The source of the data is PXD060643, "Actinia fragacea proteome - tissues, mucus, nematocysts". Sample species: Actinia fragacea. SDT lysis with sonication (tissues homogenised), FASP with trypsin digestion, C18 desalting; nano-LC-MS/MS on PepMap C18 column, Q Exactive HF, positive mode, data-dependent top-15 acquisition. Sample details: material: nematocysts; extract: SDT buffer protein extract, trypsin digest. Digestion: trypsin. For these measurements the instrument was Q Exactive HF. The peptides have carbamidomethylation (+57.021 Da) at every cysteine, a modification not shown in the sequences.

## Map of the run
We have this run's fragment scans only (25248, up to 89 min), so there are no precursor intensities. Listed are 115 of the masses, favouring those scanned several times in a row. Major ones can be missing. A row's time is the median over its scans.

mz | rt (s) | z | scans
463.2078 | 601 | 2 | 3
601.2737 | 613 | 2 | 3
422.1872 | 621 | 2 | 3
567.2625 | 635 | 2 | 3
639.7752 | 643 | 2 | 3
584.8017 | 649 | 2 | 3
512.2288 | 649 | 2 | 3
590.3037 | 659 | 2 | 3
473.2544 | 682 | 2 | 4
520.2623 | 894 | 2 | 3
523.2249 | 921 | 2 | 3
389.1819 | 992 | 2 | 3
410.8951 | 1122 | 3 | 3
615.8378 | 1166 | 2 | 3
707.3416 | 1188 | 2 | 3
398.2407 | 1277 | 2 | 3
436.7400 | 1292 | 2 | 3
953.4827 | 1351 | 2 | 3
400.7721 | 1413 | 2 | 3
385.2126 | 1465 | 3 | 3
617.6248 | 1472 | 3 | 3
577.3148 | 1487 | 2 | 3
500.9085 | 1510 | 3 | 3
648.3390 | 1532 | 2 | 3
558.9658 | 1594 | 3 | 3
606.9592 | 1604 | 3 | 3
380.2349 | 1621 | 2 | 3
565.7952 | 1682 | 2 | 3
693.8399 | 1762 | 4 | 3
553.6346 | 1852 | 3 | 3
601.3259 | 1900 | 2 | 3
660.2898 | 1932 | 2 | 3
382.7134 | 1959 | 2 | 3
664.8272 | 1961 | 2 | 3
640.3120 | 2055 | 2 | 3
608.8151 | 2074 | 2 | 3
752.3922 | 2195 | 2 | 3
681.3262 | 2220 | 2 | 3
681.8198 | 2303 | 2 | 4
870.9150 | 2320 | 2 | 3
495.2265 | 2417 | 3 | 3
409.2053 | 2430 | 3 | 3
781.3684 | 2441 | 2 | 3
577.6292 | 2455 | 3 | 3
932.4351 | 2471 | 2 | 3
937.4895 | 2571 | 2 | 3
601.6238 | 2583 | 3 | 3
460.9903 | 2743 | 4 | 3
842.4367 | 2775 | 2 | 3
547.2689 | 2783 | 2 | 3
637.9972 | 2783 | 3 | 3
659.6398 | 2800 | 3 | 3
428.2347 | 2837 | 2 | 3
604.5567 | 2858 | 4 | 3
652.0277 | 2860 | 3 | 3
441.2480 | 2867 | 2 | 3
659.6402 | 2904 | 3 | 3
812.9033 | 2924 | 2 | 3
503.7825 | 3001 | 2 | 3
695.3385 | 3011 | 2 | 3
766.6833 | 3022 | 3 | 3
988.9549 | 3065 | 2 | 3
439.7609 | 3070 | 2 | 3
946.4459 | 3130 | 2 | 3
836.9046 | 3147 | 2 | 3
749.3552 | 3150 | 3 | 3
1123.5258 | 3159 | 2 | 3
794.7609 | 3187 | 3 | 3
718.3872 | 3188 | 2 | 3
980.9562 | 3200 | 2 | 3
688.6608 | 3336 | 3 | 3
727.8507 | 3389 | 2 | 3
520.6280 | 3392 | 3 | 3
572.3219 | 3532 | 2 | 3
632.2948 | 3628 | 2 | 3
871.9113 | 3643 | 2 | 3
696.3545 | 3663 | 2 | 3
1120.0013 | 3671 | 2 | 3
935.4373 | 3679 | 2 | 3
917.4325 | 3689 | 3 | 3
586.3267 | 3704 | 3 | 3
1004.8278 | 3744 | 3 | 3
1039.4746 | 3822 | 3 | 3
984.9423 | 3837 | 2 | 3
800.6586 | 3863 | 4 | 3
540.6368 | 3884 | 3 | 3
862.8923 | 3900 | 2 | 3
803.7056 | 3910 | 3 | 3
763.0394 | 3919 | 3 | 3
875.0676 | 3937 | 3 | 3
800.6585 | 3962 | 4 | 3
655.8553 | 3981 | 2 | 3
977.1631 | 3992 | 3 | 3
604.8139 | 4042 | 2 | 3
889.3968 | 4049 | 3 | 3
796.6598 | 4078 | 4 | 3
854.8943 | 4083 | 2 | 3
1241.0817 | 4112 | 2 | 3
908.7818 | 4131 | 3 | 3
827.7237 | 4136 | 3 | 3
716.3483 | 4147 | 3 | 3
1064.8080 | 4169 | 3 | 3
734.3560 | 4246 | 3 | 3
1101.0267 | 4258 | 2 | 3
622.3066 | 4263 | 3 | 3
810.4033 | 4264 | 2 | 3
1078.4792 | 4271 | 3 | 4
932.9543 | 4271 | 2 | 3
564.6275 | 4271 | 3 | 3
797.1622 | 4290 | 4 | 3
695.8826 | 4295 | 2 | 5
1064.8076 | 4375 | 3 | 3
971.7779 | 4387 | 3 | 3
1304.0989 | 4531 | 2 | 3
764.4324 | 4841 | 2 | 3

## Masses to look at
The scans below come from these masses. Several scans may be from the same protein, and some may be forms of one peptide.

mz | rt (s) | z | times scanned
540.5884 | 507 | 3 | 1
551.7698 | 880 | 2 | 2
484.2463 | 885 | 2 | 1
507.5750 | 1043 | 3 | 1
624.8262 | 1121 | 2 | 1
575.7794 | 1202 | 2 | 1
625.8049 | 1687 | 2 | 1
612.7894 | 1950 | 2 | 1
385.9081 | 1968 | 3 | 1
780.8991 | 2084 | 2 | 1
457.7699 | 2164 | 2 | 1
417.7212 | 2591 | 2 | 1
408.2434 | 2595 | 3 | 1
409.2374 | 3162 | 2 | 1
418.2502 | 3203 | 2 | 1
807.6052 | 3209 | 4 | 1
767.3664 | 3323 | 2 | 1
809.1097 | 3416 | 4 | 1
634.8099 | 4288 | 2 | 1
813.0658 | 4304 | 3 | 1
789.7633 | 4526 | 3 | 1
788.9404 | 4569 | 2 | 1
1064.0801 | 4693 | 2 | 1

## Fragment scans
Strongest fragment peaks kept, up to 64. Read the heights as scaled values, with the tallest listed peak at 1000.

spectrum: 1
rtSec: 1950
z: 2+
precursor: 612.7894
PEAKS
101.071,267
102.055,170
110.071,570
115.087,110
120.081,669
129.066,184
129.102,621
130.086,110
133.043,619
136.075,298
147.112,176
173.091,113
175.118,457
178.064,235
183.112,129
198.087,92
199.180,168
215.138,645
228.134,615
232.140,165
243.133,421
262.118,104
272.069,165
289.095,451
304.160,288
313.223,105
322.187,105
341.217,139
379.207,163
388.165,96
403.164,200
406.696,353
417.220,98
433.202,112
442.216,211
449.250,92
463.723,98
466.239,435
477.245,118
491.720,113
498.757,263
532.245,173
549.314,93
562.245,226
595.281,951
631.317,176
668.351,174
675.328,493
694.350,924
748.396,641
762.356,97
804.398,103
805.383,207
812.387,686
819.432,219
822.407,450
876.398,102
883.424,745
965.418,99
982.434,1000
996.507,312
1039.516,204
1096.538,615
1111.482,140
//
Annotation: 101.071 -> imm(Q), 102.055 -> imm(E), 120.081 -> imm(F), 133.043 -> imm(C(cam)), 175.118 -> y(1), 215.138 -> a(2), 232.140 -> y(2), 243.133 -> b(2), 379.207 -> y(3), 388.165 -> int(CQV), 403.164 -> b(3), 466.239 -> y(4), 491.720 -> y(8)(2+), 595.281 -> y(5), 694.350 -> y(6), 804.398 -> y(7)-H2O, 805.383 -> y(7)-NH3, 822.407 -> y(7), 965.418 -> y(8)-NH3, 982.434 -> y(8), 1111.482 -> y(9)
Best hit: LECQVESFGR (prob. 99%)
Protein: Major antigen-like (LOC116302483, A0A6P8IMP2, Actinia tenebrosa)
Probably mixed in: EAFNMVDQNR/2 at m/z 612.28, with 417.220 -> y(3), 532.245 -> y(4), 631.317 -> y(5), 762.356 -> y(6), 876.398 -> y(7)

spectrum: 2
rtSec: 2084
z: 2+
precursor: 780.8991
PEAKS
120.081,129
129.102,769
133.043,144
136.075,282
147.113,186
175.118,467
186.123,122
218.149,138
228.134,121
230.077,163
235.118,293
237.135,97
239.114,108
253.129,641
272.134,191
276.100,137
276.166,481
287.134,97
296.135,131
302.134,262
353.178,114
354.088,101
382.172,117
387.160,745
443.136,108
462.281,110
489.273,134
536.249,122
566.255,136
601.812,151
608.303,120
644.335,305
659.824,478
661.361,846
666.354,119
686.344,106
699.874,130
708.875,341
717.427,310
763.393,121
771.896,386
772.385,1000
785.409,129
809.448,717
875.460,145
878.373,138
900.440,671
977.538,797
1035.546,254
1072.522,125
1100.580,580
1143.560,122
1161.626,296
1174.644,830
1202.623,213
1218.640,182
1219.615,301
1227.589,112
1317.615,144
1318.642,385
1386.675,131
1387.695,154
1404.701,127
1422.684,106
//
Annotation: 175.118 -> y(1), 272.134 -> b(2), 287.134 -> int(AAGS), 387.160 -> b(3), 489.273 -> y(5), 644.335 -> y(7)-NH3, 661.361 -> y(7), 686.344 -> b(6), 771.896 -> precursor-H2O(2+), 772.385 -> precursor-NH3(2+), 785.409 -> b(7), 875.460 -> y(9), 900.440 -> b(8), 1072.522 -> b(10), 1143.560 -> b(11), 1174.644 -> y(12), 1386.675 -> b(14), 1404.701 -> y(14)
Best hit: RDDSLVVDTAAGSVR (prob. 99%)
Protein: Carboxylic ester hydrolase (LOC116299093, A0A6P8I6I9, Actinia tenebrosa)

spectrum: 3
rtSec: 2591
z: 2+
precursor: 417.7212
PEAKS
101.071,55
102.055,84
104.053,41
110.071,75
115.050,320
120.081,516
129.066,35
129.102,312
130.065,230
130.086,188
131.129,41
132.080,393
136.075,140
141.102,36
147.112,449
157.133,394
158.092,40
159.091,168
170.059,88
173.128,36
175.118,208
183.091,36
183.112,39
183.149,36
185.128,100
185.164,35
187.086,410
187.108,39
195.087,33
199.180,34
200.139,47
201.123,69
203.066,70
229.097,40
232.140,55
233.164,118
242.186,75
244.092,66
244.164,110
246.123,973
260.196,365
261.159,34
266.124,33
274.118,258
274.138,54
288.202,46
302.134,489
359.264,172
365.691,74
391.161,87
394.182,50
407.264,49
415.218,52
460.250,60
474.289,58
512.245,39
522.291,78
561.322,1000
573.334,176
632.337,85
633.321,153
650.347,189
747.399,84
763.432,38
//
Annotation: 129.102 -> y(1)-H2O, 130.086 -> y(1)-NH3, 147.112 -> y(1), 159.091 -> imm(W), 242.186 -> y(2)-H2O, 246.123 -> a(2), 260.196 -> y(2), 274.118 -> b(2), 302.134 -> int(SDV), 359.264 -> y(3), 365.691 -> y(6)-NH3(2+), 415.218 -> int(SDVL), 474.289 -> y(4), 561.322 -> y(5), 747.399 -> y(6)
Best hit: SWSDVLK (prob. 99%)
Protein: Carboxylic ester hydrolase (LOC116299093, A0A6P8I6I9, Actinia tenebrosa)

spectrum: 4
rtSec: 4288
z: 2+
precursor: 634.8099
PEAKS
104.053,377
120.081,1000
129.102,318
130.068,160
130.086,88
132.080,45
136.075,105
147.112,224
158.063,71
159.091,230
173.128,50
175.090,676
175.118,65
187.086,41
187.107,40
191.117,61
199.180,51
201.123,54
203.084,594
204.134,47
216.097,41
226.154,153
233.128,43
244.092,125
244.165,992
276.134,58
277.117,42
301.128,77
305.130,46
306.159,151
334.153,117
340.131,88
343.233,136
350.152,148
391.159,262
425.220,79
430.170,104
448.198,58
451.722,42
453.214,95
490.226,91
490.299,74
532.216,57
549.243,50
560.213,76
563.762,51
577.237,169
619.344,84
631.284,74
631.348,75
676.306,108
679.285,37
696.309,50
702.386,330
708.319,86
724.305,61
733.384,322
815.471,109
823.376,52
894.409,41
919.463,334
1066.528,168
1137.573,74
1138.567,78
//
Annotation: 104.053 -> imm(M), 120.081 -> imm(F), 129.102 -> y(1)-H2O, 130.086 -> y(1)-NH3, 147.112 -> y(1), 159.091 -> imm(W), 175.090 -> a(2), 203.084 -> b(2), 216.097 -> int(NE-CO), 226.154 -> y(2)-H2O, 244.092 -> int(NE), 244.165 -> y(2), 277.117 -> int(EF), 301.128 -> int(WN), 306.159 -> int(FW-CO), 334.153 -> int(FW), 343.233 -> y(3), 350.152 -> b(3), 391.159 -> int(NEF), 430.170 -> int(WNE), 448.198 -> int(FWN), 451.722 -> y(7)-NH3(2+), 490.226 -> int(NEFV), 490.299 -> y(4), 577.237 -> int(FWNE), 619.344 -> y(5), 733.384 -> y(6), 919.463 -> y(7), 1066.528 -> y(8), 1137.573 -> y(9), 1138.567 -> y(9)+i
Best hit: MAFWNEFVPK (prob. 99%)
Protein: Carboxylic ester hydrolase (LOC116299093, A0A6P8I6I9, Actinia tenebrosa)

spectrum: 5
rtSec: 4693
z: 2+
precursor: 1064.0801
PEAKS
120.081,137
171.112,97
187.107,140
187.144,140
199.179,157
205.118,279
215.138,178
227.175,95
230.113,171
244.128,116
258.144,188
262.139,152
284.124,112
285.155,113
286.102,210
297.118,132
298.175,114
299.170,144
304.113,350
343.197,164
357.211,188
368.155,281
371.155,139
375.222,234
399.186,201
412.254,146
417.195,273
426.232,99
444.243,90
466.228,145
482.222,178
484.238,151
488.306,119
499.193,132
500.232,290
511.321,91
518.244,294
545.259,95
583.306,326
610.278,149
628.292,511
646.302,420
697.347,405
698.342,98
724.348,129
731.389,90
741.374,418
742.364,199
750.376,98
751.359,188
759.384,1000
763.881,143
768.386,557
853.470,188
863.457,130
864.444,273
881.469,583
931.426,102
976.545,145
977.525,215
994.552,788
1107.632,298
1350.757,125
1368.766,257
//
Annotation: 171.112 -> int(IG), 187.107 -> y(2)-H2O, 187.144 -> int(TL-CO), 199.179 -> int(LI-CO), 205.118 -> y(2), 215.138 -> int(TL), 227.175 -> int(LI), 230.113 -> int(TQ), 244.128 -> y(3)-H2O, 258.144 -> int(GSL), 262.139 -> y(3), 284.124 -> int(PEG), 285.155 -> int(VNA), 286.102 -> b(3)-H2O, 299.170 -> int(NAL), 304.113 -> b(3), 343.197 -> int(LTQ), 357.211 -> y(4)-H2O, 371.155 -> int(PEGS), 375.222 -> y(4), 399.186 -> b(4)-H2O, 412.254 -> int(NALI), 417.195 -> b(4), 444.243 -> int(TLTQ), 484.238 -> int(PEGSL), 488.306 -> y(5), 500.232 -> b(5)-H2O, 518.244 -> b(5), 583.306 -> int(PEGSLV), 628.292 -> b(6)-H2O, 646.302 -> b(6), 731.389 -> a(7), 741.374 -> b(7)-H2O, 742.364 -> b(7)-NH3, 759.384 -> b(7), 1350.757 -> y(14)-H2O, 1368.766 -> y(14)
Best hit: SDTLTQIPEGSLVNALIIGSV (prob. 90%)
Protein: Gephyrin-like (LOC116294904, A0A6P8I0P5, Actinia tenebrosa)

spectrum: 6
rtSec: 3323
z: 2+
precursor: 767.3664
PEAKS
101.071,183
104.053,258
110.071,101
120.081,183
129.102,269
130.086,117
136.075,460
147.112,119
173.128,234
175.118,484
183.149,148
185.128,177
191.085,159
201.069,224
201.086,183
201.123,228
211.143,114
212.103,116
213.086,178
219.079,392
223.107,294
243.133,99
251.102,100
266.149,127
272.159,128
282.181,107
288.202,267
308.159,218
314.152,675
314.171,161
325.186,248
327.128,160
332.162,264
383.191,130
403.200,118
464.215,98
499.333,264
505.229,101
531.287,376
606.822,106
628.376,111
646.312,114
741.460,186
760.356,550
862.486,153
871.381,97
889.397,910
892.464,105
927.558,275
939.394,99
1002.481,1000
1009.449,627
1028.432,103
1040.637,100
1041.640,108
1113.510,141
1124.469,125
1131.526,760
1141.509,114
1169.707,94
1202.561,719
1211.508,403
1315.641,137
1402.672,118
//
Annotation: 104.053 -> imm(M), 173.128 -> int(SL-CO), 175.118 -> y(1), 185.128 -> int(LA), 191.085 -> a(2), 201.069 -> b(2)-H2O, 201.086 -> int(AE), 201.123 -> int(SL), 219.079 -> b(2), 243.133 -> int(EL), 272.159 -> int(SLA), 288.202 -> y(2), 314.152 -> b(3)-H2O, 314.171 -> int(LAE), 332.162 -> b(3), 403.200 -> b(4), 531.287 -> y(4), 646.312 -> y(5), 760.356 -> y(6), 871.381 -> b(8)-NH3, 889.397 -> y(7), 1002.481 -> y(8), 1113.510 -> y(9)-H2O, 1131.526 -> y(9), 1202.561 -> y(10), 1315.641 -> y(11), 1402.672 -> y(12)
Best hit: MSLAELENDNEIR (prob. 99%)
Protein: Major antigen-like (LOC116302483, A0A6P8IMP2, Actinia tenebrosa)

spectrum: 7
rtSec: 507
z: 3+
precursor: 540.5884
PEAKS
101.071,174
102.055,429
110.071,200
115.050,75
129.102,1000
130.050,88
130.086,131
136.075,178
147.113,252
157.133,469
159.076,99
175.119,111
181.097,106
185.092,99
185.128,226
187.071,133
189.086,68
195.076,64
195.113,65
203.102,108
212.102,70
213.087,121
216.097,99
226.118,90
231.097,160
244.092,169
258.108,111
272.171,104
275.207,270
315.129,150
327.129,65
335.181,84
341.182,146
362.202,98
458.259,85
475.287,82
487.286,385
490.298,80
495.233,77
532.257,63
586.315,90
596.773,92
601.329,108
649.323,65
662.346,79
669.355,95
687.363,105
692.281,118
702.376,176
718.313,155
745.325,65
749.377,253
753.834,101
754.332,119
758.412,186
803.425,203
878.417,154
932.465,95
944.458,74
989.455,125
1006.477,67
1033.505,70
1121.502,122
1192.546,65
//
Annotation: 101.071 -> imm(Q), 102.055 -> imm(E), 129.102 -> y(1)-H2O, 130.086 -> y(1)-NH3, 147.113 -> y(1), 157.133 -> a(2), 185.128 -> b(2), 244.092 -> int(GGE), 258.108 -> int(GEA), 315.129 -> int(ADQ), 362.202 -> y(3), 490.298 -> y(4), 495.233 -> y(9)-NH3(2+), 596.773 -> y(11)(2+), 662.346 -> y(6), 718.313 -> y(14)(2+), 745.325 -> y(15)-NH3(2+), 749.377 -> y(7), 753.834 -> y(15)(2+), 754.332 -> y(15)(2+)+i, 878.417 -> y(8), 989.455 -> y(9)-NH3, 1006.477 -> y(9), 1121.502 -> y(10), 1192.546 -> y(11)
Best hit: LAGGEADQESGDKNTK (prob. 99%)
Protein: Carboxylic ester hydrolase (LOC116299093, A0A6P8I6I9, Actinia tenebrosa)
Probably mixed in: KLSEQTETTNPDKK/3 at m/z 540.28, with 275.207 -> y(2), 458.259 -> b(4), 487.286 -> y(4), 586.315 -> b(5), 601.329 -> y(5), 687.363 -> b(6), 702.376 -> y(6), 803.425 -> y(7), 932.465 -> y(8)

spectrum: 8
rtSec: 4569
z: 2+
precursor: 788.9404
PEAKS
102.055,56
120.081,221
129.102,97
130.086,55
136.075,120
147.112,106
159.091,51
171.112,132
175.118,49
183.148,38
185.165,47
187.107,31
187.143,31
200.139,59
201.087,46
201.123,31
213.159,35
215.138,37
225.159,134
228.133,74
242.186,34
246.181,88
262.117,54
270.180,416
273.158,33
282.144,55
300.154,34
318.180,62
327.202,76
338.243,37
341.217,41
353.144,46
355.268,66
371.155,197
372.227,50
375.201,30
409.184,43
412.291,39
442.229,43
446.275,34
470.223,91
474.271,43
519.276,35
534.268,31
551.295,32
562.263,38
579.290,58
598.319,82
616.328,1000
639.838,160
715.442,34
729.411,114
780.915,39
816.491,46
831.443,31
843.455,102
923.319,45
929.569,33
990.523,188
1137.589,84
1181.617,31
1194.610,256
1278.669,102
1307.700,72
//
Annotation: 120.081 -> imm(F), 129.102 -> y(1)-H2O, 130.086 -> y(1)-NH3, 147.112 -> y(1), 171.112 -> b(2), 185.165 -> int(VL-CO), 200.139 -> int(NI-CO), 213.159 -> int(VL), 228.133 -> int(NI), 242.186 -> a(3), 246.181 -> y(2), 262.117 -> int(FN), 270.180 -> b(3), 318.180 -> int(LGF), 327.202 -> int(GVLG), 371.155 -> int(PGTD), 375.201 -> int(FNI), 409.184 -> int(FFN), 470.223 -> int(PGTDV), 519.276 -> y(5), 598.319 -> y(6)-H2O, 616.328 -> y(6), 729.411 -> y(7), 831.443 -> b(8)-NH3, 843.455 -> y(8), 990.523 -> y(9), 1137.589 -> y(10), 1194.610 -> y(11), 1307.700 -> y(12)
Best hit: LGVLGFFNIPGTDVK (prob. 99%)
Protein: a variant or close relative of Carboxylic ester hydrolase (LOC116299093, A0A6P8I6I9, Actinia tenebrosa)

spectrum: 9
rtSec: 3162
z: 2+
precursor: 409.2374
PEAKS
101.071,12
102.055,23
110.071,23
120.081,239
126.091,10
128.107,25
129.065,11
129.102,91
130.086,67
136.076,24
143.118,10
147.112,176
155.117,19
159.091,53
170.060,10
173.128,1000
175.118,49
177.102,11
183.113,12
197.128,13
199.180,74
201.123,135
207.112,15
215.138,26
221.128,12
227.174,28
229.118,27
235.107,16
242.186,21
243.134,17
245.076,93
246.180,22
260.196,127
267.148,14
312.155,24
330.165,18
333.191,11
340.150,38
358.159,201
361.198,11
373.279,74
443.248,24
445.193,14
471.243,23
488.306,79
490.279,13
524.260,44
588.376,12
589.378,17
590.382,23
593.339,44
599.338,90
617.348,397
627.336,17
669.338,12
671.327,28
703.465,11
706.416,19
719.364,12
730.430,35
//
Annotation: 102.055 -> imm(E), 129.102 -> y(1)-H2O, 130.086 -> y(1)-NH3, 147.112 -> y(1), 173.128 -> a(2), 183.113 -> b(2)-H2O, 199.180 -> int(LL-CO), 201.123 -> b(2), 215.138 -> int(LE-CO), 227.174 -> int(LL), 229.118 -> int(DL), 242.186 -> y(2)-H2O, 243.134 -> int(LE), 245.076 -> int(ED), 260.196 -> y(2), 312.155 -> b(3)-H2O, 330.165 -> b(3), 340.150 -> int(LED-H2O), 358.159 -> int(LED), 373.279 -> y(3), 445.193 -> b(4), 471.243 -> int(LEDL), 488.306 -> y(4), 599.338 -> y(5)-H2O, 617.348 -> y(5), 730.430 -> y(6)
Best hit: SLEDLLK (prob. 80%) / SIEDILK (prob. 20%)
Protein: Major antigen-like (LOC116302483, A0A6P8IMP2, Actinia tenebrosa)

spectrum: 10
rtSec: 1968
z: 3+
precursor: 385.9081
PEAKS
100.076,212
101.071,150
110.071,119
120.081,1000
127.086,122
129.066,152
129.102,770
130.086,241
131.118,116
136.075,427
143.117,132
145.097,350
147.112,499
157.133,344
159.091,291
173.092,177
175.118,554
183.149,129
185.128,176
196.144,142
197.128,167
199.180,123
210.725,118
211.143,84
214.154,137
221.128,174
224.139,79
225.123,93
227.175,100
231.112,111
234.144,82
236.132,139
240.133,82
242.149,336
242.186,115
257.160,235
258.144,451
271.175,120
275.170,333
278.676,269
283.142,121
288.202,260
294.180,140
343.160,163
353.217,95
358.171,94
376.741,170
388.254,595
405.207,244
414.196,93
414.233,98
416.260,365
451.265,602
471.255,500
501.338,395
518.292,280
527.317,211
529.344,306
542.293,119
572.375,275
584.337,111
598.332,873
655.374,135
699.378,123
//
Annotation: 101.071 -> imm(Q), 129.102 -> y(1)-H2O, 130.086 -> y(1)-NH3, 147.112 -> y(1), 236.132 -> b(4)(2+), 242.186 -> b(2), 257.160 -> y(2)-H2O, 258.144 -> y(2)-NH3, 275.170 -> y(2), 343.160 -> int(NDL), 358.171 -> int(KND), 388.254 -> y(3), 414.196 -> int(NDLA), 471.255 -> b(4), 501.338 -> y(4), 572.375 -> y(5), 584.337 -> b(5), 655.374 -> b(6)
Best hit: LKNDLAILQK (prob. 99%)
Protein: Major antigen-like (LOC116302483, A0A6P8IMP2, Actinia tenebrosa)

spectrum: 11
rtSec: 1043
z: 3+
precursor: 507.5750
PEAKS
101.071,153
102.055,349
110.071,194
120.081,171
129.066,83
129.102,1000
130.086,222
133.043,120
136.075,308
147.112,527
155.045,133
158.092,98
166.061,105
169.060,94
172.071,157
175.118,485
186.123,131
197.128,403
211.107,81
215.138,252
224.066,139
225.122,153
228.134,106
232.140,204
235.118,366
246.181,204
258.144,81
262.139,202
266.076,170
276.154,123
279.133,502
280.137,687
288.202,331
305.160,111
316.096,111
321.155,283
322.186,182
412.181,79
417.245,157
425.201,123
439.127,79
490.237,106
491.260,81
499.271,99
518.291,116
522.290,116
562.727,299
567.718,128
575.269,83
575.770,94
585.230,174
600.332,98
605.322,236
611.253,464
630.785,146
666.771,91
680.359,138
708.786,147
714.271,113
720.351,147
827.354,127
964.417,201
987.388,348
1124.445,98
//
Annotation: 102.055 -> a(1), 158.092 -> y(1)-NH3, 175.118 -> y(1), 215.138 -> a(2), 225.122 -> b(2)-H2O, 288.202 -> y(2), 417.245 -> y(3), 425.201 -> y(7)(2+), 518.291 -> y(4), 575.269 -> y(10)(2+), 575.770 -> y(10)(2+)+i, 605.322 -> y(5), 630.785 -> y(11)-H2O(2+), 720.351 -> y(6), 964.417 -> y(8)
Best hit: ELEGKDEDSTEIR (prob. 99%)
Protein: Major antigen-like (LOC116302483, A0A6P8IMP2, Actinia tenebrosa)
Probably mixed in: NGQPHCLECYDK/3 at m/z 507.55, with 147.112 -> y(1), 172.071 -> b(2), 262.139 -> y(2), 585.230 -> y(4), 714.271 -> y(5), 827.354 -> y(6), 987.388 -> y(7), 1124.445 -> y(8)

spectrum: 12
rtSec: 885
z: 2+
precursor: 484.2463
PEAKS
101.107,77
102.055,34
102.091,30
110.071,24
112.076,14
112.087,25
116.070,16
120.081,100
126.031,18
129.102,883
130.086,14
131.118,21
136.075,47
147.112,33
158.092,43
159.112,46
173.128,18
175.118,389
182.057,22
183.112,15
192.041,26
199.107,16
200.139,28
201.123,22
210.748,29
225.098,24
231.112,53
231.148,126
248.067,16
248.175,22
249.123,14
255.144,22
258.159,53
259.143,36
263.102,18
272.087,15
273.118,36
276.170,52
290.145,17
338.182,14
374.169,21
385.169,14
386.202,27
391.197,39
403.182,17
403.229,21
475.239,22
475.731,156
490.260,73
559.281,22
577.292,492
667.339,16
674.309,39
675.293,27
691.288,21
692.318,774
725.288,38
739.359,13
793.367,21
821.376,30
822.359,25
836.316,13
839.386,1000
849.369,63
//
Annotation: 101.107 -> a(1), 112.087 -> imm(R-NH3), 120.081 -> imm(F), 158.092 -> y(1)-NH3, 173.128 -> int(SL-CO), 175.118 -> y(1), 183.112 -> int(SL-H2O), 201.123 -> int(SL), 248.175 -> a(2), 258.159 -> b(2)-H2O, 259.143 -> b(2)-NH3, 263.102 -> int(FD), 273.118 -> y(2)-NH3, 276.170 -> b(2), 290.145 -> y(2), 374.169 -> b(3)-NH3, 386.202 -> y(3)-NH3, 391.197 -> b(3), 403.182 -> int(DSSL), 403.229 -> y(3), 475.239 -> precursor-H2O(2+), 475.731 -> precursor-NH3(2+), 490.260 -> y(4), 559.281 -> y(5)-H2O, 577.292 -> y(5), 674.309 -> y(6)-H2O, 675.293 -> y(6)-NH3, 692.318 -> y(6), 793.367 -> b(7), 821.376 -> y(7)-H2O, 822.359 -> y(7)-NH3, 839.386 -> y(7)
Best hit: KFDSSLDR (prob. 99%)
Protein: peptidylprolyl isomerase (LOC116294251, A0A6P8HPY9, Actinia tenebrosa)

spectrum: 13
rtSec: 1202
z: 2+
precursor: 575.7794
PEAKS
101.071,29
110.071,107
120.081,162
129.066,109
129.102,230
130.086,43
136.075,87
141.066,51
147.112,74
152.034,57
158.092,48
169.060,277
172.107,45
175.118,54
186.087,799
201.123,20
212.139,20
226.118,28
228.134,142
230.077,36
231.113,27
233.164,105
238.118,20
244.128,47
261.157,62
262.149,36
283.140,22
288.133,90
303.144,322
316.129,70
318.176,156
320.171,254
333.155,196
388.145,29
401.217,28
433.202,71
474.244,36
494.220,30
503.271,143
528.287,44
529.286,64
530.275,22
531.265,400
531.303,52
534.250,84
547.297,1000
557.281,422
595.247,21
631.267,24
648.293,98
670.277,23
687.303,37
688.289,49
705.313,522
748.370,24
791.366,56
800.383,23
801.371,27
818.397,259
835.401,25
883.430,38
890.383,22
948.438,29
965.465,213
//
Annotation: 101.071 -> imm(Q), 120.081 -> imm(F), 129.102 -> y(1)-H2O, 130.086 -> y(1)-NH3, 147.112 -> y(1), 158.092 -> a(2), 169.060 -> b(2)-NH3, 186.087 -> b(2), 244.128 -> y(2)-NH3, 261.157 -> y(2), 316.129 -> b(3)-NH3, 318.176 -> y(3), 333.155 -> b(3), 388.145 -> int(GNTD), 433.202 -> y(4), 534.250 -> y(5), 631.267 -> y(6)-NH3, 648.293 -> y(6), 687.303 -> y(7)-H2O, 688.289 -> y(7)-NH3, 705.313 -> y(7), 800.383 -> y(8)-H2O, 801.371 -> y(8)-NH3, 818.397 -> y(8), 948.438 -> y(9)-NH3, 965.465 -> y(9)
Best hit: GQFLGNTDGNK (prob. 99%)
Protein: Probable S-adenosylmethionine-dependent methyltransferase At5g38780 isoform X1 (LOC116292085, A0A6P8HRC1, Actinia tenebrosa)

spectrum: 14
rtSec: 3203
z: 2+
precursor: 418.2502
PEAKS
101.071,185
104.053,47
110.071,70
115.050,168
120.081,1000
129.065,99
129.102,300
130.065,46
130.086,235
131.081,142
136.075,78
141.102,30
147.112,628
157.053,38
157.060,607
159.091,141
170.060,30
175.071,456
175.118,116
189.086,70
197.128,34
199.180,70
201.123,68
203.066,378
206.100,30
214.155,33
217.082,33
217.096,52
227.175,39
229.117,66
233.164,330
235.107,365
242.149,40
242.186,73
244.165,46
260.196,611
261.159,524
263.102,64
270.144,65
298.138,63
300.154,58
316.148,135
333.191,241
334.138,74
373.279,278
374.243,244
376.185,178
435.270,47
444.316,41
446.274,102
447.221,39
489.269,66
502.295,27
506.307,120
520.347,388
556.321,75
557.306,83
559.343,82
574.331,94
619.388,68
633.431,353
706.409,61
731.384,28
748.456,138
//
Annotation: 120.081 -> imm(F), 129.102 -> y(1)-H2O, 130.086 -> y(1)-NH3, 147.112 -> y(1), 175.071 -> a(2), 199.180 -> int(IL-CO), 201.123 -> int(DL-CO), 203.066 -> b(2), 227.175 -> int(IL), 229.117 -> int(DL), 233.164 -> int(LF-CO), 242.186 -> y(2)-H2O, 260.196 -> y(2), 261.159 -> int(LF), 298.138 -> b(3)-H2O, 316.148 -> b(3), 373.279 -> y(3), 374.243 -> int(LFI), 376.185 -> int(DLF), 489.269 -> int(DLFI), 520.347 -> y(4), 633.431 -> y(5), 748.456 -> y(6)
Best hit: SDLFILK (prob. 98%)
Protein: Major antigen-like (LOC116302483, A0A6P8IMP2, Actinia tenebrosa)

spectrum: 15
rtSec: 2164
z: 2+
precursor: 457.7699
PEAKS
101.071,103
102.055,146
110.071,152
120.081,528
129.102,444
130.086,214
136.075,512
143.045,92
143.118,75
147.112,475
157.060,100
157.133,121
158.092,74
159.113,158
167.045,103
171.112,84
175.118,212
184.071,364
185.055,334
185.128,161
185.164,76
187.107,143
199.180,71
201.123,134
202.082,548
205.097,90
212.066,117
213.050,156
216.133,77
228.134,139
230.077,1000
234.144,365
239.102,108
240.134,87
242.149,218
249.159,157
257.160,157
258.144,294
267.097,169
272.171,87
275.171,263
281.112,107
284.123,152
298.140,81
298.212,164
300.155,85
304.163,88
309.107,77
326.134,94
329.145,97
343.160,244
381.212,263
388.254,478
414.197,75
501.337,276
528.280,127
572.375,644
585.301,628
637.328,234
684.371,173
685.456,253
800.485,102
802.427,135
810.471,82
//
Against scan 10, the neutral mass is about 241.18 Da lighter. Shared peaks include that scan's y(1), y(2), y(3), y(4) and y(5). Moved by the same mass: that scan's b(4) to 230.077 (b(2) here), b(5) to 343.160 (b(3) here), b(6) to 414.197 (b(4) here).
Annotation: 101.071 -> imm(Q), 129.102 -> y(1)-H2O, 130.086 -> y(1)-NH3, 147.112 -> y(1), 202.082 -> a(2), 212.066 -> b(2)-H2O, 213.050 -> b(2)-NH3, 230.077 -> b(2), 257.160 -> y(2)-H2O, 258.144 -> y(2)-NH3, 275.171 -> y(2), 298.212 -> int(LAI), 300.155 -> int(DLA), 326.134 -> b(3)-NH3, 343.160 -> b(3), 388.254 -> y(3), 414.197 -> b(4), 501.337 -> y(4), 572.375 -> y(5), 685.456 -> y(6), 800.485 -> y(7)
Best hit: NDLAILQK (prob. 99%)
Protein: Major antigen-like (LOC116302483, A0A6P8IMP2, Actinia tenebrosa)
Probably mixed in: NDVGFFSK/2 at m/z 457.23, with 234.144 -> y(2), 329.145 -> b(3), 381.212 -> y(3), 528.280 -> y(4), 585.301 -> y(5), 684.371 -> y(6)

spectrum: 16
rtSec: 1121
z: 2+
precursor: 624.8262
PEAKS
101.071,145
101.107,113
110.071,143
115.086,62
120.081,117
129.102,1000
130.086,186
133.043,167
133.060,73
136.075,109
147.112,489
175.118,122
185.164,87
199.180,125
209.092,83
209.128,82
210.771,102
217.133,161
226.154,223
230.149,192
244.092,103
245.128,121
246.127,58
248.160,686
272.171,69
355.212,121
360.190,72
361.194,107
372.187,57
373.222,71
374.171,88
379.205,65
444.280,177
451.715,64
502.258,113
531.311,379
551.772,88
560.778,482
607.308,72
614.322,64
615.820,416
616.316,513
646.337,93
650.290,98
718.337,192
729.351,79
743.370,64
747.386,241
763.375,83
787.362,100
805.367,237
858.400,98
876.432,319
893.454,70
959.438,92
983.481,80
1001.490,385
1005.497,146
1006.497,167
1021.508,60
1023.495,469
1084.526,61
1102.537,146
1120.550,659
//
Annotation: 101.107 -> a(1), 120.081 -> imm(F), 129.102 -> y(1)-H2O, 130.086 -> y(1)-NH3, 147.112 -> y(1), 209.128 -> b(2)-NH3, 217.133 -> int(PF-CO), 226.154 -> b(2), 230.149 -> y(2)-H2O, 245.128 -> int(PF), 248.160 -> y(2), 355.212 -> b(3)-H2O, 373.222 -> b(3), 374.171 -> int(PFE), 444.280 -> y(4), 451.715 -> b(8)(2+), 531.311 -> y(5), 551.772 -> b(10)(2+), 560.778 -> y(10)(2+), 615.820 -> precursor-H2O(2+), 616.316 -> precursor-NH3(2+), 646.337 -> y(6), 718.337 -> b(6), 747.386 -> y(7), 787.362 -> b(7)-H2O, 805.367 -> b(7), 876.432 -> y(8), 983.481 -> b(9)-H2O, 1001.490 -> b(9), 1023.495 -> y(9), 1084.526 -> b(10)-H2O, 1102.537 -> b(10), 1120.550 -> y(10)
Best hit: KPFETDSPVTK (prob. 99%)
Protein: Probable S-adenosylmethionine-dependent methyltransferase At5g38780 isoform X1 (LOC116292085, A0A6P8HRC1, Actinia tenebrosa)

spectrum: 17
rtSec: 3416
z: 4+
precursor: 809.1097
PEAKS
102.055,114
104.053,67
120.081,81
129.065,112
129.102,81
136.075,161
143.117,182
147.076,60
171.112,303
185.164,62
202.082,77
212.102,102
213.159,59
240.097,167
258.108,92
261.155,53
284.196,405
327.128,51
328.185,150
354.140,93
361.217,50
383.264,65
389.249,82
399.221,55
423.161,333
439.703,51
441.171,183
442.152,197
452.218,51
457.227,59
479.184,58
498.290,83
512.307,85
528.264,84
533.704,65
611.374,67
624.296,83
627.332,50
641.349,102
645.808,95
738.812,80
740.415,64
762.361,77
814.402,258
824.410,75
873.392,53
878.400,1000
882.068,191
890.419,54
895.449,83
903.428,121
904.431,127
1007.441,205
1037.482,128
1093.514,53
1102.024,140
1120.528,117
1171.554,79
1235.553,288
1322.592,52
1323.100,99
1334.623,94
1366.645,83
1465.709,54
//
Annotation: 102.055 -> a(1), 104.053 -> imm(M), 120.081 -> imm(F), 129.102 -> y(1)-H2O, 240.097 -> b(2)-H2O, 258.108 -> b(2), 261.155 -> y(2), 354.140 -> b(3)-H2O, 389.249 -> y(3), 441.171 -> b(4)-H2O, 442.152 -> b(4)-NH3, 762.361 -> y(6), 873.392 -> y(7)-NH3, 890.419 -> y(7), 1037.482 -> y(8), 1366.645 -> y(11), 1465.709 -> y(12)
Best hit: EQNSM[+15.9949]PNDDPASHDTIVSEIFQEEDKNK (prob. 65%) / EQNSMPNDDPASH[+15.9949]DTIVSEIFQEEDKNK (prob. 15%) / EQNSMPNDDP[+15.9949]ASHDTIVSEIFQEEDKNK (prob. 5%)
Protein: peptidylprolyl isomerase (LOC116294251, A0A6P8HPY9, Actinia tenebrosa)
Probably mixed in: AVLVDLEPGTM[+15.9949]DSVR/2 at m/z 809.41, with 171.112 -> b(2), 284.196 -> b(3), 361.217 -> y(3), 383.264 -> b(4), 498.290 -> b(5), 611.374 -> b(6), 740.415 -> b(7), 878.400 -> y(8), 1007.441 -> y(9), 1120.528 -> y(10), 1235.553 -> y(11), 1334.623 -> y(12)

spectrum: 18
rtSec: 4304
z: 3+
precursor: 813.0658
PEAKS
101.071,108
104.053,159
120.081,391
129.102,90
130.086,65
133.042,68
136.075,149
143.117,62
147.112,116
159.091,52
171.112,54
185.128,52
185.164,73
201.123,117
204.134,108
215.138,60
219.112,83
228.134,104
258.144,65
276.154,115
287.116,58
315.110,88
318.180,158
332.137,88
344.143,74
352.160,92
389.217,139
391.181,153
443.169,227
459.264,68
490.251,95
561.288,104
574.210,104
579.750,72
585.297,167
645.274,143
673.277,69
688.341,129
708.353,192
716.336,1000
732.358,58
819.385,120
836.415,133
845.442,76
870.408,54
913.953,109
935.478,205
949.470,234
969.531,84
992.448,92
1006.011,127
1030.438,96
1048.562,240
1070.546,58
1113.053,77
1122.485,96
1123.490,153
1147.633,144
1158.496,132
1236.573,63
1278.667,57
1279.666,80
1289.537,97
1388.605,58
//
Annotation: 101.071 -> imm(Q), 104.053 -> imm(M), 120.081 -> imm(F), 129.102 -> y(1)-H2O, 130.086 -> y(1)-NH3, 133.042 -> imm(C(cam)), 143.117 -> int(AV-CO), 147.112 -> y(1), 171.112 -> int(AV), 219.112 -> int(FA), 228.134 -> int(VQ), 258.144 -> y(2)-H2O, 276.154 -> y(2), 315.110 -> int(PGC), 318.180 -> int(FAV), 344.143 -> int(VDE), 391.181 -> y(3), 443.169 -> int(PGCQ), 490.251 -> y(4), 561.288 -> y(5), 574.210 -> int(PGCQM), 579.750 -> b(10)(2+), 585.297 -> b(5), 645.274 -> b(11)(2+), 673.277 -> int(PGCQMV), 688.341 -> a(6), 708.353 -> y(6), 716.336 -> b(6), 819.385 -> y(7)-NH3, 836.415 -> y(7), 870.408 -> b(8), 935.478 -> y(8), 1030.438 -> b(9), 1048.562 -> y(9), 1147.633 -> y(10), 1158.496 -> b(10), 1278.667 -> y(11), 1279.666 -> y(11)+i, 1289.537 -> b(11), 1388.605 -> b(12)
Best hit: RADELMPGCQMVLVQFAVDEK with an M+1 precursor (prob. 99%)
Protein: Probable S-adenosylmethionine-dependent methyltransferase At5g38780 isoform X1 (LOC116292085, A0A6P8HRC1, Actinia tenebrosa)

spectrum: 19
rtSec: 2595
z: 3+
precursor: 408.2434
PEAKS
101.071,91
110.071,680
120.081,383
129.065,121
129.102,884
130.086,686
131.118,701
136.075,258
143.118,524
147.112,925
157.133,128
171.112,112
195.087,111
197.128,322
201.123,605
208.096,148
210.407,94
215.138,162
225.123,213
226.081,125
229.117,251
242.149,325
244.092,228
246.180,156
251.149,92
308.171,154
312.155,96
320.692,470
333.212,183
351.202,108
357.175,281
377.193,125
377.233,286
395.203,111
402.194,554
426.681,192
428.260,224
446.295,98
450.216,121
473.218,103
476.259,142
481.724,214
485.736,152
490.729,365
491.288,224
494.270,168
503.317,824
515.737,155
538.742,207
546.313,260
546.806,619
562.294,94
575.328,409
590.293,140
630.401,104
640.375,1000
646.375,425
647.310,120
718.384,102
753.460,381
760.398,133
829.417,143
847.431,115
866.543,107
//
Annotation: 101.071 -> imm(Q), 110.071 -> imm(H), 129.102 -> y(1)-H2O, 130.086 -> y(1)-NH3, 143.118 -> int(GL-CO), 147.112 -> y(1), 171.112 -> int(GL), 195.087 -> int(HG), 201.123 -> int(LS), 215.138 -> y(4)-NH3(2+), 225.123 -> b(2)-NH3, 229.117 -> int(N[+0.9840]L), 242.149 -> b(2), 244.092 -> int(QN[+0.9840]), 246.180 -> y(2), 251.149 -> int(IH), 308.171 -> int(IHG), 320.692 -> y(6)(2+), 333.212 -> y(3), 357.175 -> b(3), 377.233 -> y(7)(2+), 395.203 -> int(HGLS), 446.295 -> y(4), 491.288 -> y(9)(2+), 503.317 -> y(5), 546.313 -> y(10)-H2O(2+), 546.806 -> y(10)-NH3(2+), 640.375 -> y(6), 753.460 -> y(7), 760.398 -> b(7)-NH3, 866.543 -> y(8)
Best hit: LQN[+0.9840]LIHGLSVK (prob. 99%)
Protein: Carboxylic ester hydrolase (LOC116299093, A0A6P8I6I9, Actinia tenebrosa)

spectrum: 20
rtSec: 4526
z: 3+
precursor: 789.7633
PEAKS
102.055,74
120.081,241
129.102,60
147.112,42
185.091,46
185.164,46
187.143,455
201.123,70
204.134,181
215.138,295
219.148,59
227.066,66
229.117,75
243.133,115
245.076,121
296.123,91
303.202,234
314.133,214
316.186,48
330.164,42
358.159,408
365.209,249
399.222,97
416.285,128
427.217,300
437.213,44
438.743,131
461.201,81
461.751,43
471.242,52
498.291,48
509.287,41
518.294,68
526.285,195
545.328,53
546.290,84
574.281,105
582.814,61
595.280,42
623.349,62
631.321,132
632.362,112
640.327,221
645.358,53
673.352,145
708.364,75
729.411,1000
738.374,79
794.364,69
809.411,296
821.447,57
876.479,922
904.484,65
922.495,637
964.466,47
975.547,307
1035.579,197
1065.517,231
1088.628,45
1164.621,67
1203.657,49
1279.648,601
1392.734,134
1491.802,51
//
Annotation: -
Best hit: no reliable match

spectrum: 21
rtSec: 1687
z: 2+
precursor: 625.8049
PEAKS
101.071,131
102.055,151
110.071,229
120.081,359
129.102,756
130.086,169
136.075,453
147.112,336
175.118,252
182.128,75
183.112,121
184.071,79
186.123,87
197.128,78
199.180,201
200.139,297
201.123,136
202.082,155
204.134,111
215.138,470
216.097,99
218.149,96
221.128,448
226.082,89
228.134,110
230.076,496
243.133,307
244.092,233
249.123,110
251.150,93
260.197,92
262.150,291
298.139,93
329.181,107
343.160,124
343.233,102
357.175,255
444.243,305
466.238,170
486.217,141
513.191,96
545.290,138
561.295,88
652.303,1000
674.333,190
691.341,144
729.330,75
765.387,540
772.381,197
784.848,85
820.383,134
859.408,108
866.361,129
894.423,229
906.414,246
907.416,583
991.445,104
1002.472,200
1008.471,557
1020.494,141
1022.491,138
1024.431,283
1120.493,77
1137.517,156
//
Annotation: 101.071 -> imm(Q), 102.055 -> imm(E), 136.075 -> imm(Y), 175.118 -> y(1), 215.138 -> a(2), 243.133 -> b(2), 329.181 -> a(3), 357.175 -> b(3), 466.238 -> y(3), 486.217 -> b(4), 652.303 -> y(5), 765.387 -> y(6), 894.423 -> y(7), 991.445 -> y(8)-NH3, 1008.471 -> y(8), 1120.493 -> y(9)-NH3, 1137.517 -> y(9)
Best hit: LENEIGEYQR (prob. 99%)
Protein: Major antigen-like (LOC116302483, A0A6P8IMP2, Actinia tenebrosa)

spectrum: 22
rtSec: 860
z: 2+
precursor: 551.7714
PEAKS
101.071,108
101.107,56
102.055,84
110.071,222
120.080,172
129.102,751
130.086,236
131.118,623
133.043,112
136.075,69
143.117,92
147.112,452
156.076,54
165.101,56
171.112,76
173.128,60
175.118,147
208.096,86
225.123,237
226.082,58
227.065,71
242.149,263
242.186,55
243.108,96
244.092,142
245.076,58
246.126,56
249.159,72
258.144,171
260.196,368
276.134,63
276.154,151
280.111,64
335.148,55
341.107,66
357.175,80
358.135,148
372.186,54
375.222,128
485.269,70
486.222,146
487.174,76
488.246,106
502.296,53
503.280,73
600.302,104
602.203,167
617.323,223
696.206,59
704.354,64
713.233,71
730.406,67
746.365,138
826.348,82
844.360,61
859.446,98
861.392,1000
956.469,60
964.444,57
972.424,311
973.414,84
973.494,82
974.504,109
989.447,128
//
Annotation: 101.071 -> imm(Q), 101.107 -> imm(K), 102.055 -> imm(E), 129.102 -> y(1)-H2O, 130.086 -> y(1)-NH3, 147.112 -> y(1), 225.123 -> b(2)-NH3, 227.065 -> int(DE-H2O), 242.149 -> b(2), 242.186 -> y(2)-H2O, 243.108 -> int(NQ), 244.092 -> int(QD), 245.076 -> int(DE), 260.196 -> y(2), 357.175 -> b(3), 358.135 -> int(NQD), 375.222 -> y(3), 485.269 -> y(4)-H2O, 486.222 -> b(4), 487.174 -> int(QDEN), 503.280 -> y(4), 600.302 -> y(5)-NH3, 617.323 -> y(5), 746.365 -> y(6), 844.360 -> y(7)-NH3, 861.392 -> y(7), 972.424 -> y(8)-NH3, 989.447 -> y(8)
Best hit: LQDENQDLK (prob. 99%)
Protein: Major antigen-like (LOC116302483, A0A6P8IMP2, Actinia tenebrosa)

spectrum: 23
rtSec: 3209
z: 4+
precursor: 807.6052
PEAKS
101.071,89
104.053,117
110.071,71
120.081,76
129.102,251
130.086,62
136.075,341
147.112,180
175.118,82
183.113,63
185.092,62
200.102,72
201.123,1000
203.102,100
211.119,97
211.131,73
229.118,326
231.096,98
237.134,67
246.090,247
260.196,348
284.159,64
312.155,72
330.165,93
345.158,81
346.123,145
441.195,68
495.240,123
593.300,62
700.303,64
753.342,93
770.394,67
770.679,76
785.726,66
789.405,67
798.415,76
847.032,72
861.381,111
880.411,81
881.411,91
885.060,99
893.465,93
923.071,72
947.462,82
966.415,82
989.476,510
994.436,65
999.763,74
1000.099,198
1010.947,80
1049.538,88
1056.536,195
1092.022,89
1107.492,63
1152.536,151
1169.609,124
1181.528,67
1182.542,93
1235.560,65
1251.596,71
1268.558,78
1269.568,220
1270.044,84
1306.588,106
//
Annotation: 101.071 -> imm(Q), 129.102 -> y(1)-H2O, 130.086 -> y(1)-NH3, 147.112 -> y(1), 201.123 -> a(2), 229.118 -> b(2), 260.196 -> y(2), 312.155 -> b(3)-H2O, 330.165 -> b(3), 346.123 -> int(TED), 441.195 -> b(4)-H2O, 753.342 -> y(13)(2+), 847.032 -> y(22)(3+), 861.381 -> y(15)(2+), 923.071 -> y(24)(3+), 947.462 -> y(8), 999.763 -> y(26)(3+), 1000.099 -> y(26)(3+)+i, 1010.947 -> y(18)(2+), 1107.492 -> y(9), 1235.560 -> y(10), 1270.044 -> y(22)(2+), 1306.588 -> y(11)
Best hit: DLTEDIDDCKADLSEAQAQCDAKEEDIK with an M+2 precursor (prob. 90%)
Protein: Major antigen-like (LOC116302483, A0A6P8IMP2, Actinia tenebrosa)

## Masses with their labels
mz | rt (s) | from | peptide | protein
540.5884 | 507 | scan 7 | LAGGEADQESGDKNTK | Carboxylic ester hydrolase (A0A6P8I6I9)
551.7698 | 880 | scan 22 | LQDENQDLK | Major antigen-like (A0A6P8IMP2)
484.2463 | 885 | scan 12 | KFDSSLDR | peptidylprolyl isomerase (A0A6P8HPY9)
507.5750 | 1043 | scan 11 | ELEGKDEDSTEIR | Major antigen-like (A0A6P8IMP2)
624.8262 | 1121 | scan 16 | KPFETDSPVTK | Probable S-adenosylmethionine-dependent methyltransferase At5g38780 isoform X1 (A0A6P8HRC1)
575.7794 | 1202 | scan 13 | GQFLGNTDGNK | Probable S-adenosylmethionine-dependent methyltransferase At5g38780 isoform X1 (A0A6P8HRC1)
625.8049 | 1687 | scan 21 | LENEIGEYQR | Major antigen-like (A0A6P8IMP2)
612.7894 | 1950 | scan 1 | LECQVESFGR | Major antigen-like (A0A6P8IMP2)
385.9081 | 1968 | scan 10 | LKNDLAILQK | Major antigen-like (A0A6P8IMP2)
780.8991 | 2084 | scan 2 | RDDSLVVDTAAGSVR | Carboxylic ester hydrolase (A0A6P8I6I9)
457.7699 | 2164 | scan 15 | NDLAILQK | Major antigen-like (A0A6P8IMP2)
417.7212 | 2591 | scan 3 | SWSDVLK | Carboxylic ester hydrolase (A0A6P8I6I9)
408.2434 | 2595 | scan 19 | LQN[+0.9840]LIHGLSVK | Carboxylic ester hydrolase (A0A6P8I6I9)
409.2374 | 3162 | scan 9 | SLEDLLK (I or L uncertain) | Major antigen-like (A0A6P8IMP2)
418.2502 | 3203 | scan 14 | SDLFILK | Major antigen-like (A0A6P8IMP2)
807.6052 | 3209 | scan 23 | DLTEDIDDCKADLSEAQAQCDAKEEDIK with an M+2 precursor | Major antigen-like (A0A6P8IMP2)
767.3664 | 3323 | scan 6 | MSLAELENDNEIR | Major antigen-like (A0A6P8IMP2)
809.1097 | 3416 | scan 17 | EQNSM[+15.9949]PNDDPASHDTIVSEIFQEEDKNK (site uncertain) | peptidylprolyl isomerase (A0A6P8HPY9)
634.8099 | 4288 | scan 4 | MAFWNEFVPK | Carboxylic ester hydrolase (A0A6P8I6I9)
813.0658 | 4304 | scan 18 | RADELMPGCQMVLVQFAVDEK with an M+1 precursor | Probable S-adenosylmethionine-dependent methyltransferase At5g38780 isoform X1 (A0A6P8HRC1)
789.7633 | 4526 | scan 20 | unassigned | -
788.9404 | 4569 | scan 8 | LGVLGFFNIPGTDVK | a variant or close relative of Carboxylic ester hydrolase (A0A6P8I6I9)
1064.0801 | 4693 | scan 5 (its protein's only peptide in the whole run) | SDTLTQIPEGSLVNALIIGSV | Gephyrin-like (A0A6P8I0P5) (rests on one peptide)

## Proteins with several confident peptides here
- Scans 1, 6, 9, 10, 11, 14, 15, 21, 22 and 23: 10 peptides of Major antigen-like (LOC116302483, A0A6P8IMP2, Actinia tenebrosa). These scans cover residues 521-530, 758-785, 900-912, 1578-1586, 2026-2035, 2083-2089, 2095-2104, 2801-2813 and 2819-2825 of its 3012 residues.
- Scans 2, 3, 4, 7, 8 and 19: 6 peptides of Carboxylic ester hydrolase (LOC116299093, A0A6P8I6I9, Actinia tenebrosa) or of its close relatives.
- Scans 12 and 17: 2 peptides of peptidylprolyl isomerase (LOC116294251, A0A6P8HPY9, Actinia tenebrosa). These scans cover residues 60-67 and 164-191 of its 208 residues.
- Scans 13, 16 and 18: 3 peptides of Probable S-adenosylmethionine-dependent methyltransferase At5g38780 isoform X1 (LOC116292085, A0A6P8HRC1, Actinia tenebrosa). These scans cover residues 223-254 and 296-306 of its 402 residues.